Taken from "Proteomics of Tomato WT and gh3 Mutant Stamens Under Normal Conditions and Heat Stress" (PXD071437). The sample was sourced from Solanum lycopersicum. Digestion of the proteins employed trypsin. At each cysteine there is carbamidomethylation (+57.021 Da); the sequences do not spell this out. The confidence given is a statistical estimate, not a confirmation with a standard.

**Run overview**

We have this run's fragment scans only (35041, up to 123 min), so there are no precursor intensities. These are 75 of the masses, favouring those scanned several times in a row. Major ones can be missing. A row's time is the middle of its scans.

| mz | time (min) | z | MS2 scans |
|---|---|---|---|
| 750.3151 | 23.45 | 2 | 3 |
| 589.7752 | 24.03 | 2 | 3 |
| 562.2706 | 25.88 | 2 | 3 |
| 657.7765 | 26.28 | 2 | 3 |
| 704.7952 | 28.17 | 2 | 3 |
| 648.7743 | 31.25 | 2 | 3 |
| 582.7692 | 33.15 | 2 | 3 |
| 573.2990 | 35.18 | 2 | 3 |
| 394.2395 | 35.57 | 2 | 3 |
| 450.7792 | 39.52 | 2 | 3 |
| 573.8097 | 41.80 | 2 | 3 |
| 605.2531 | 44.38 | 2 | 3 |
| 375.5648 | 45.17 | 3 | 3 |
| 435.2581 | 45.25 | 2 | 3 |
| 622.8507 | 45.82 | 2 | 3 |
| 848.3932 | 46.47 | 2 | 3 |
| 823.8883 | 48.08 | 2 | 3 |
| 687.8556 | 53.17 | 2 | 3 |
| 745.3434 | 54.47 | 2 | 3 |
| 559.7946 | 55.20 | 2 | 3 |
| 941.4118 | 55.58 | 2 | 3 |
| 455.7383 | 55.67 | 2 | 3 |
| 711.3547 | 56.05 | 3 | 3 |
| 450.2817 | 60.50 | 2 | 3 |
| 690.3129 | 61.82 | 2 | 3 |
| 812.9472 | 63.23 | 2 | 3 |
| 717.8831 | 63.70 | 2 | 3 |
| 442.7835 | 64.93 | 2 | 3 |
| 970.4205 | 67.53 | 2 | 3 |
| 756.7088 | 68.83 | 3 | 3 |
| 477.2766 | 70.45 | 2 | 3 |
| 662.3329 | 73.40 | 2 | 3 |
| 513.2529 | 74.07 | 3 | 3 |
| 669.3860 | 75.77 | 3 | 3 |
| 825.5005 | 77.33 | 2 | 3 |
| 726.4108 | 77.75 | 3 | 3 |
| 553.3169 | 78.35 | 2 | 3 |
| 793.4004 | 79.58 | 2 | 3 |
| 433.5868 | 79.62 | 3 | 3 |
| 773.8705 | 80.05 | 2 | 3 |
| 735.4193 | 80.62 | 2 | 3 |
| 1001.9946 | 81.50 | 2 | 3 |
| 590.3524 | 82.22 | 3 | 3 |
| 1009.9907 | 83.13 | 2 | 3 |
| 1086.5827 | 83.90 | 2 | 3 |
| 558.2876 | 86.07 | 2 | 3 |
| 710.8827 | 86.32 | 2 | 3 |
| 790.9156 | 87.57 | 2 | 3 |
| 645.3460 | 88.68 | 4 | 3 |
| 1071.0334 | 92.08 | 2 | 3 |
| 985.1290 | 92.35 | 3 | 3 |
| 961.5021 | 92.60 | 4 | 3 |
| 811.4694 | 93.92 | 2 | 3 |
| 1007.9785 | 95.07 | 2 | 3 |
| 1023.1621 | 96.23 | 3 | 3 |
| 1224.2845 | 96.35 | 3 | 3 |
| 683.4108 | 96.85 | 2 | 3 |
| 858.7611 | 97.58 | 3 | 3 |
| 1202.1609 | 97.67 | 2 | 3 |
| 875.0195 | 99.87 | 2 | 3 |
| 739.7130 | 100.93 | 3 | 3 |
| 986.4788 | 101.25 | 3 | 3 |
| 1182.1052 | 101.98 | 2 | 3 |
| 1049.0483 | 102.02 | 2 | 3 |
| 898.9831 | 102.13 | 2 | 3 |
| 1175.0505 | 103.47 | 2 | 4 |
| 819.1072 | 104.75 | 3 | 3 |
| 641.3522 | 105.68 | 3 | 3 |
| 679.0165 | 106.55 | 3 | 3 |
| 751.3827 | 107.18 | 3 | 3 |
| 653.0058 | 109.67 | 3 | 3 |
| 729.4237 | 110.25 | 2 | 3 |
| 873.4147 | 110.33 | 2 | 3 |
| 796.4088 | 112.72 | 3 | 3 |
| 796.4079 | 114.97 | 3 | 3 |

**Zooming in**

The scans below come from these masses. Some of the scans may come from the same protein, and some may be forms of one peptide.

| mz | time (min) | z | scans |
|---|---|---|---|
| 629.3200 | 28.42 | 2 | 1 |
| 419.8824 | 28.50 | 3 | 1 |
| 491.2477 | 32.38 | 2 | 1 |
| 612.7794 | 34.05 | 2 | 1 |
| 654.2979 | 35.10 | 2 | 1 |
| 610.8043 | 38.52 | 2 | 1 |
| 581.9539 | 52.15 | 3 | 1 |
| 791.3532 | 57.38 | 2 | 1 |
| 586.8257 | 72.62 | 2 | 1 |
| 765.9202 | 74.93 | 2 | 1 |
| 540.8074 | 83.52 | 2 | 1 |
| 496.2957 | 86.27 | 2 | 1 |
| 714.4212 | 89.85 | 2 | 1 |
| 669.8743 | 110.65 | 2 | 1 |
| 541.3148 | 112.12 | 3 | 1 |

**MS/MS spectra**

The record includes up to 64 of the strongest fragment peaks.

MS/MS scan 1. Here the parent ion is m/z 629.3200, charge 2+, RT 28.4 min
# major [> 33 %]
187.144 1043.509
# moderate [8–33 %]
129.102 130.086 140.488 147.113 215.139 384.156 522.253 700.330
Annotation:
* 147.113 = y1 +K
* 700.330 = y6
* 1043.509 = y9 +TEI
* 522.253 = y9^2
* 215.139 = b2 +TI
* 129.102 = y1-18
* 130.086 = y1-17
* 187.144 = a2
Shortlist:
  TITEIHSEAEK 90%
Protein: MI domain-containing protein (A0A3Q7H3K1)

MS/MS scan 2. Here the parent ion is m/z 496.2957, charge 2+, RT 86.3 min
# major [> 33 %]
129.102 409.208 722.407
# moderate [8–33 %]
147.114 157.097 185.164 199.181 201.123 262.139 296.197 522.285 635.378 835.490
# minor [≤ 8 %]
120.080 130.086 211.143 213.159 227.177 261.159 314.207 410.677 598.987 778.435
Annotation:
* 147.114 = y1 +K
* 262.139 = y2 +D
* 409.208 = y3 +F
* 635.378 = y5 +LI
* 722.407 = y6 +S
* 835.490 = y7 +I
* 157.097 = b2 +GV
* 130.086 = y1-17
* 129.102 = a2
* 185.164 = int. VI-28
* 199.181 = int. LI-28
* 201.123 = int. IS
* 213.159 = int. VI
* 227.177 = int. LI
* 261.159 = int. IF
* 296.197 = int. ISL-18
* 314.207 = int. ISL
* 120.080 = Imm-F
Shortlist:
  GVISLIFDK 99%
Protein: MI domain-containing protein (A0A3Q7H3K1)

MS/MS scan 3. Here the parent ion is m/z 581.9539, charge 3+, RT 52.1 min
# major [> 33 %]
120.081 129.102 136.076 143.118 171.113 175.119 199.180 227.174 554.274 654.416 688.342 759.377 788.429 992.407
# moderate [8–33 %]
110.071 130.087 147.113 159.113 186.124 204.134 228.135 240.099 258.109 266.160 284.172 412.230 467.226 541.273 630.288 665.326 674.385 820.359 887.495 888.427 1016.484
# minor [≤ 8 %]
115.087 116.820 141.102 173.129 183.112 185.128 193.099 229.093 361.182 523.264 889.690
Annotation:
* 147.113 = y1 +K
* 284.172 = y2 +H
* 412.230 = y4 +GA
* 541.273 = y5 +E
* 688.342 = y6 +F
* 759.377 = y7 +A
* 888.427 = y8 +E
* 1016.484 = y9 +Q
* 227.174 = b2 +IL
* 129.102 = y1-18
* 130.087 = y1-17
* 266.160 = y2-18
* 523.264 = y5-18
* 199.180 = a2
* 240.099 = int. EGA-18
* 258.109 = int. EGA
* 110.071 = Imm-H
* 120.081 = Imm-F
Shortlist:
  ILLNNCQEAFEGAHK 99%
Protein: MI domain-containing protein (A0A3Q7H3K1)

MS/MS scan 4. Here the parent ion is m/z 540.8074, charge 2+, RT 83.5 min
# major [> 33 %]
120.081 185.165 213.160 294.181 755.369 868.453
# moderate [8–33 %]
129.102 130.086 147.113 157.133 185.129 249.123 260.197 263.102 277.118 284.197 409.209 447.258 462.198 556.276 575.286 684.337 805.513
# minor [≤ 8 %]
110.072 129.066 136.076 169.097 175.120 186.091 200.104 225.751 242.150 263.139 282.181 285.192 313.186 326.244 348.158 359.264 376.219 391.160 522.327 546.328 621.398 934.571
Annotation:
* 147.113 = y1 +K
* 294.181 = y2 +F
* 409.209 = y3 +D
* 556.276 = y4 +F
* 684.337 = y6 +GA
* 755.369 = y7 +A
* 868.453 = y8 +L
* 213.160 = b2 +LV
* 326.244 = b3 +L
* 129.102 = y1-18
* 130.086 = y1-17
* 185.165 = a2
* 129.066 = int. AG
* 157.133 = int. LA-28
* 185.129 = int. LA
* 200.104 = int. AGA
* 242.150 = int. LAG
* 263.102 = int. FD
* 284.197 = int. VLA
* 313.186 = int. LAGA
* 391.160 = int. GAFD
* 120.081 = Imm-F
Shortlist:
  LVLAGAFDFK 99%
Protein: MI domain-containing protein (A0A3Q7H3K1)
Probably mixed in: FEALVYVLK (2+, m/z 541.32): y2 260.197, b2 277.118, b3 348.158, y3 359.264, y4 522.327, y5 621.398, y7 805.513

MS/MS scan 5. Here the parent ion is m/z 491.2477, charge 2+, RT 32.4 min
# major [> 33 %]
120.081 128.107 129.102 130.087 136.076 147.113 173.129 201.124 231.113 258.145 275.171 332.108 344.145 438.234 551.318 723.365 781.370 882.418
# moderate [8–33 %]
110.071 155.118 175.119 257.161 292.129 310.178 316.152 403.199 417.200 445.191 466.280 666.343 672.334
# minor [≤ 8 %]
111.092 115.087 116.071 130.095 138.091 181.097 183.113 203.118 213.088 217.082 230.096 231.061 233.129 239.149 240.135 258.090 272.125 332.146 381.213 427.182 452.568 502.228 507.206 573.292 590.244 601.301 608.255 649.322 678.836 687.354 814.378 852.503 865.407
Annotation:
* 147.113 = y1 +K
* 275.171 = y2 +Q
* 438.234 = y3 +Y
* 551.318 = y4 +L
* 666.343 = y5 +D
* 781.370 = y6 +D
* 882.418 = y7 +T
* 201.124 = b2 +VT
* 316.152 = b3 +D
* 129.102 = y1-18
* 130.087 = y1-17
* 257.161 = y2-18
* 258.145 = y2-17
* 649.322 = y5-17
* 183.113 = b2-18
* 173.129 = a2
* 217.082 = int. TD
* 231.061 = int. DD
* 292.129 = int. YQ
* 332.108 = int. TDD
* 344.145 = int. DDL
* 445.191 = int. TDDL
* 507.206 = int. DDLY
* 136.076 = Imm-Y
Shortlist:
  VTDDLYQK 99%
Protein: MI domain-containing protein (A0A3Q7H3K1)

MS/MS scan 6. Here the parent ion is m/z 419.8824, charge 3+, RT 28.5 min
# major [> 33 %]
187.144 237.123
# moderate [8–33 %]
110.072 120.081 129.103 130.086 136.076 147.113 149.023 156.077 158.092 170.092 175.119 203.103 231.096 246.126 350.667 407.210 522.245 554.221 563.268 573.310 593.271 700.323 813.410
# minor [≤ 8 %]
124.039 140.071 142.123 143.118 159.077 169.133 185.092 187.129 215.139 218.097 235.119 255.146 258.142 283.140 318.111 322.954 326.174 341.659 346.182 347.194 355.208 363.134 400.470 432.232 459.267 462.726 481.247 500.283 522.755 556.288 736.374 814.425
Same neutral mass as scan 1, in a different charge state and at about the same time. Shared peaks include that scan's b2, y1, y6 and y9^2.
Annotation:
* 147.113 = y1 +K
* 347.194 = y3 +AE
* 563.268 = y5 +SE
* 700.323 = y6 +H
* 350.667 = y6^2
* 813.410 = y7 +I
* 407.210 = y7^2
* 522.245 = y9^2 +TE
* 215.139 = b2 +TI
* 129.103 = y1-18
* 130.086 = y1-17
* 258.142 = y2-18
* 341.659 = y6-18^2
* 462.726 = y8-18^2
* 187.144 = a2
* 203.103 = int. TE-28
* 231.096 = int. TE
* 110.072 = Imm-H
Shortlist:
  TITEIHSEAEK 99%
Protein: MI domain-containing protein (A0A3Q7H3K1)

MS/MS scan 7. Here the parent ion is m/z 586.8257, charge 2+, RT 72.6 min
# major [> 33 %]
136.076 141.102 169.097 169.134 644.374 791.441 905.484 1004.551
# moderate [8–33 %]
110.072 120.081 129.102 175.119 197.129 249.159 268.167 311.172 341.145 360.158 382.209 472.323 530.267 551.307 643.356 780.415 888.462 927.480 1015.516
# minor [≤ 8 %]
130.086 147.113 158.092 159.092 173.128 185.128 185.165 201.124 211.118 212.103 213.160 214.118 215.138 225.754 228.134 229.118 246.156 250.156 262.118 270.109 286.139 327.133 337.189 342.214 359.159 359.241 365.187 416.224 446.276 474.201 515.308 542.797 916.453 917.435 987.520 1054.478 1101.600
Annotation:
* 175.119 = y1 +R
* 246.156 = y2 +A
* 359.241 = y3 +I
* 472.323 = y4 +I
* 644.374 = y6 +GD
* 791.441 = y7 +F
* 905.484 = y8 +N
* 1004.551 = y9 +V
* 1101.600 = y10 +P
* 551.307 = y10^2
* 169.097 = b2 +AP
* 268.167 = b3 +V
* 382.209 = b4 +N
* 158.092 = y1-17
* 342.214 = y3-17
* 888.462 = y8-17
* 987.520 = y9-17
* 542.797 = y10-17^2
* 250.156 = b3-18
* 141.102 = a2
* 169.134 = int. PV-28
* 185.128 = int. IA
* 197.129 = int. PV
* 201.124 = int. DI-28
* 214.118 = int. VN
* 229.118 = int. DI
* 262.118 = int. NF
* 286.139 = int. GDI
* 311.172 = int. PVN
* 120.081 = Imm-F
Shortlist:
  APVNFGDIIAR 99%
Protein: MI domain-containing protein (A0A3Q7H3K1)

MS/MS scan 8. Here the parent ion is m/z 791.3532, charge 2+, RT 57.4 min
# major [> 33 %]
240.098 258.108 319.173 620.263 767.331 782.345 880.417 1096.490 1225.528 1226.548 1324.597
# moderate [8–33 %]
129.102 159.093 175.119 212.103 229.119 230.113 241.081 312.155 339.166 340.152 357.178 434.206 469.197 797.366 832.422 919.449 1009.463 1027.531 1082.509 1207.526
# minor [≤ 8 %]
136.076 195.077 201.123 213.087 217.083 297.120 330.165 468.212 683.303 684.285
Annotation:
* 175.119 = y1 +R
* 319.173 = y3 +GS
* 620.263 = y6 +GED
* 767.331 = y7 +F
* 880.417 = y8 +L
* 1009.463 = y9 +E
* 1096.490 = y10 +S
* 1225.528 = y11 +E
* 1324.597 = y12 +V
* 258.108 = b2 +QE
* 357.178 = b3 +V
* 1207.526 = y11-18
* 240.098 = b2-18
* 241.081 = b2-17
* 339.166 = b3-18
* 340.152 = b3-17
* 468.212 = b4-18
* 469.197 = b4-17
* 684.285 = b6-18
* 797.366 = b7-18
* 230.113 = a2
* 782.345 = prec-18^2
* 201.123 = int. EV-28
* 217.083 = int. ES
* 229.119 = int. EV
* 312.155 = int. SEL-18
* 330.165 = int. SEL
Shortlist:
  QEVESELFGEDGSR 99%
Protein: MI domain-containing protein (A0A3Q7H3K1)

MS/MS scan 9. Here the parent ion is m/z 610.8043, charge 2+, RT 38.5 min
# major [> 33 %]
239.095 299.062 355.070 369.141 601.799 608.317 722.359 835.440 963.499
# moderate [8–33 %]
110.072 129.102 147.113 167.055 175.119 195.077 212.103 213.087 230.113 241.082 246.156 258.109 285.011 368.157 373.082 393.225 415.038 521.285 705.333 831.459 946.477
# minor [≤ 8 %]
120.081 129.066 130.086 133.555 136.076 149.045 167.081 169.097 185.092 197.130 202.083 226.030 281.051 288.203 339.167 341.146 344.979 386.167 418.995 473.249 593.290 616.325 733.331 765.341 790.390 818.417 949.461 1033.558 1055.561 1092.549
Annotation:
* 175.119 = y1 +R
* 246.156 = y2 +A
* 393.225 = y3 +F
* 521.285 = y4 +Q
* 608.317 = y5 +S
* 722.359 = y6 +N
* 835.440 = y7 +L
* 963.499 = y8 +Q
* 1092.549 = y9 +E
* 258.109 = b2 +QE
* 386.167 = b3 +Q
* 705.333 = y6-17
* 818.417 = y7-17
* 946.477 = y8-17
* 473.249 = y8-18^2
* 241.082 = b2-17
* 368.157 = b3-18
* 369.141 = b3-17
* 230.113 = a2
* 601.799 = prec-18^2
* 202.083 = int. NS
* 120.081 = Imm-F
Shortlist:
  QEQLNSQFAR 99%
Protein: MI domain-containing protein (A0A3Q7H3K1)

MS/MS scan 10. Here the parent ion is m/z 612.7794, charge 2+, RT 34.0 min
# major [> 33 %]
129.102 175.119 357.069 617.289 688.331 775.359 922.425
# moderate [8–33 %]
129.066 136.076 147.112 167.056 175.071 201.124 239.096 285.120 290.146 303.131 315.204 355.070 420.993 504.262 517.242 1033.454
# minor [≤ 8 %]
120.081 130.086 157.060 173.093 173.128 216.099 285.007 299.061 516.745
Annotation:
* 175.119 = y1 +R
* 290.146 = y2 +D
* 617.289 = y5 +PTE
* 688.331 = y6 +A
* 775.359 = y7 +S
* 922.425 = y8 +F
* 175.071 = b2 +SS
* 303.131 = b3 +Q
* 1033.454 = y9-17
* 516.745 = y9-18^2
* 157.060 = b2-18
* 285.120 = b3-18
* 216.099 = int. SQ
* 120.081 = Imm-F
Shortlist:
  SSQFSAPTEDR 99%
Protein: MI domain-containing protein (A0A3Q7H3K1)

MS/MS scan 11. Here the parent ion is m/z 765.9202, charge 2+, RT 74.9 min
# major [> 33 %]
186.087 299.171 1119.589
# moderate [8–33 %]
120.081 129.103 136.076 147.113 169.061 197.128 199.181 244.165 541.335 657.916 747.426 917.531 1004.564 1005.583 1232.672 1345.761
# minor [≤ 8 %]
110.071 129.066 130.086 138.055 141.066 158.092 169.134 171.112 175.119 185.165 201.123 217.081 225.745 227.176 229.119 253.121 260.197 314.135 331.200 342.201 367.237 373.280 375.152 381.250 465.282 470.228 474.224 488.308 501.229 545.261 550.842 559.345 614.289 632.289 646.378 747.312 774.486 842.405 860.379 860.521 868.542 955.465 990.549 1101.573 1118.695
Annotation:
* 147.113 = y1 +K
* 260.197 = y2 +L
* 373.280 = y3 +I
* 488.308 = y4 +D
* 559.345 = y5 +A
* 646.378 = y6 +S
* 747.426 = y7 +T
* 917.531 = y9 +GI
* 1004.564 = y10 +S
* 1119.589 = y11 +D
* 1232.672 = y12 +I
* 1345.761 = y13 +L
* 186.087 = b2 +GQ
* 299.171 = b3 +L
* 129.103 = y1-18
* 130.086 = y1-17
* 541.335 = y5-18
* 1101.573 = y11-18
* 169.061 = b2-17
* 955.465 = b10-17
* 158.092 = a2
* 171.112 = int. GI
* 199.181 = int. LI-28
* 201.123 = int. ID-28
* 227.176 = int. LI
* 229.119 = int. ID
* 342.201 = int. LID
* 375.152 = int. TSAD
Shortlist:
  GQLIDSGITSADILK 99%
Protein: MI domain-containing protein (A0A3Q7H3K1)

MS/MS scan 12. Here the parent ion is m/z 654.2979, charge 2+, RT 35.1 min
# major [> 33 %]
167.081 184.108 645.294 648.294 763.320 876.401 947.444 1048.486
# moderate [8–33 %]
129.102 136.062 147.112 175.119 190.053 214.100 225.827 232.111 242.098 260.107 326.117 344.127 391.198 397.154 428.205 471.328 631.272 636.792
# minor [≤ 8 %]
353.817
Annotation:
* 175.119 = y1 +R
* 391.198 = y3 +SE
* 648.294 = y5 +QE
* 763.320 = y6 +D
* 876.401 = y7 +L
* 947.444 = y8 +A
* 1048.486 = y9 +T
* 260.107 = b2 +QM
* 631.272 = y5-17
* 242.098 = b2-18
* 344.127 = b3-17
* 232.111 = a2
* 645.294 = prec-18^2
Shortlist:
  QMTALDQESER 99%
Protein: a variant or close relative of MI domain-containing protein (A0A3Q7H3K1)

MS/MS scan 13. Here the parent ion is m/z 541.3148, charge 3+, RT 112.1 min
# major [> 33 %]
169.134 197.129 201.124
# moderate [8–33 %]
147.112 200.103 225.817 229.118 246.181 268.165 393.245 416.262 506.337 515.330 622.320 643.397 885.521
Annotation:
* 147.112 = y1 +K
* 246.181 = y2 +V
* 393.245 = y3 +F
* 197.129 = y3^2
* 506.337 = y4 +L
* 643.397 = y5 +H
* 885.521 = y7 +LE
* 229.118 = b2 +VE
* 201.124 = a2
* 200.103 = int. AQ
* 268.165 = int. PVA
Shortlist:
  VEPVAQLLEHLFVK 99%
Protein: MI domain-containing protein (A0A3Q7H3K1)

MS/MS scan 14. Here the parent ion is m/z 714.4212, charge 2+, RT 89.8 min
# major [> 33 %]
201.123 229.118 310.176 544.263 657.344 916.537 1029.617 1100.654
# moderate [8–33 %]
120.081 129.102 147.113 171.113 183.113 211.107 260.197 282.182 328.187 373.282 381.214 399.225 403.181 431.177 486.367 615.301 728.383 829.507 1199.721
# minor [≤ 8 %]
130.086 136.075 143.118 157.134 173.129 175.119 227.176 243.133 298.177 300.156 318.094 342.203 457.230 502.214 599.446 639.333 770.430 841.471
Annotation:
* 147.113 = y1 +K
* 260.197 = y2 +I
* 373.282 = y3 +L
* 486.367 = y4 +L
* 599.446 = y5 +I
* 829.507 = y7 +DD
* 916.537 = y8 +S
* 1029.617 = y9 +I
* 1100.654 = y10 +A
* 1199.721 = y11 +V
* 229.118 = b2 +EV
* 328.187 = b3 +V
* 399.225 = b4 +A
* 129.102 = y1-18
* 130.086 = y1-17
* 211.107 = b2-18
* 310.176 = b3-18
* 381.214 = b4-18
* 201.123 = a2
* 143.118 = int. VA-28
* 171.113 = int. VA
* 227.176 = int. IL
* 318.094 = int. SDD
* 342.203 = int. DIL
* 431.177 = int. ISDD
* 457.230 = int. DDIL
Shortlist:
  EVVAISDDILLIK 99%
Protein: MI domain-containing protein (A0A3Q7H3K1)

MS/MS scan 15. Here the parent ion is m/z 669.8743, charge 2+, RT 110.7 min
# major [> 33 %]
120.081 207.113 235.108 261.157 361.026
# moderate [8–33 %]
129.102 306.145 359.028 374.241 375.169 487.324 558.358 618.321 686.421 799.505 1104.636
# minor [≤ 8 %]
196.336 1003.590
Annotation:
* 261.157 = y2 +NK
* 374.241 = y3 +L
* 487.324 = y4 +L
* 558.358 = y5 +A
* 686.421 = y6 +Q
* 799.505 = y7 +L
* 1003.590 = y9 +GF
* 1104.636 = y10 +T
* 235.108 = b2 +SF
* 129.102 = y1-18
* 375.169 = b4-18
* 207.113 = a2
* 306.145 = int. FTG
* 120.081 = Imm-F
Shortlist:
  SFTGFLQALLNK 99%
Protein: Uncharacterized protein (A0A3Q7FR02)

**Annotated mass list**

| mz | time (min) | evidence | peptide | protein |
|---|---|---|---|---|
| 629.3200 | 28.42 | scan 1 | TITEIHSEAEK | MI domain-containing protein (A0A3Q7H3K1) |
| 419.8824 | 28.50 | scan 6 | TITEIHSEAEK | MI domain-containing protein (A0A3Q7H3K1) |
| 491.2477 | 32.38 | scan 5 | VTDDLYQK | MI domain-containing protein (A0A3Q7H3K1) |
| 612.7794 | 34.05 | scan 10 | SSQFSAPTEDR | MI domain-containing protein (A0A3Q7H3K1) |
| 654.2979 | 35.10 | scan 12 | QMTALDQESER | a variant or close relative of MI domain-containing protein (A0A3Q7H3K1) |
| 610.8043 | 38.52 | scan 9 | QEQLNSQFAR | MI domain-containing protein (A0A3Q7H3K1) |
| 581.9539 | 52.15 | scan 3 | ILLNNCQEAFEGAHK | MI domain-containing protein (A0A3Q7H3K1) |
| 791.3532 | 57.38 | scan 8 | QEVESELFGEDGSR | MI domain-containing protein (A0A3Q7H3K1) |
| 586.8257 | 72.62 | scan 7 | APVNFGDIIAR | MI domain-containing protein (A0A3Q7H3K1) |
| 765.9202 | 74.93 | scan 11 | GQLIDSGITSADILK | MI domain-containing protein (A0A3Q7H3K1) |
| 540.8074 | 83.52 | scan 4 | LVLAGAFDFK | MI domain-containing protein (A0A3Q7H3K1) |
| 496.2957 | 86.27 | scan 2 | GVISLIFDK | MI domain-containing protein (A0A3Q7H3K1) |
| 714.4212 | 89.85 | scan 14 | EVVAISDDILLIK | MI domain-containing protein (A0A3Q7H3K1) |
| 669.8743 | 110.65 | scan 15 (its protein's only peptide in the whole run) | SFTGFLQALLNK | Uncharacterized protein (A0A3Q7FR02) (rests on one peptide) |
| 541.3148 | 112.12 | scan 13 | VEPVAQLLEHLFVK | MI domain-containing protein (A0A3Q7H3K1) |

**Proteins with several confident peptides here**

- Scans 1, 2, 3, 4, 5, 6, 7, 8, 9, 10, 11, 12, 13 and 14: 13 peptides of MI domain-containing protein (A0A3Q7H3K1) or of its close relatives.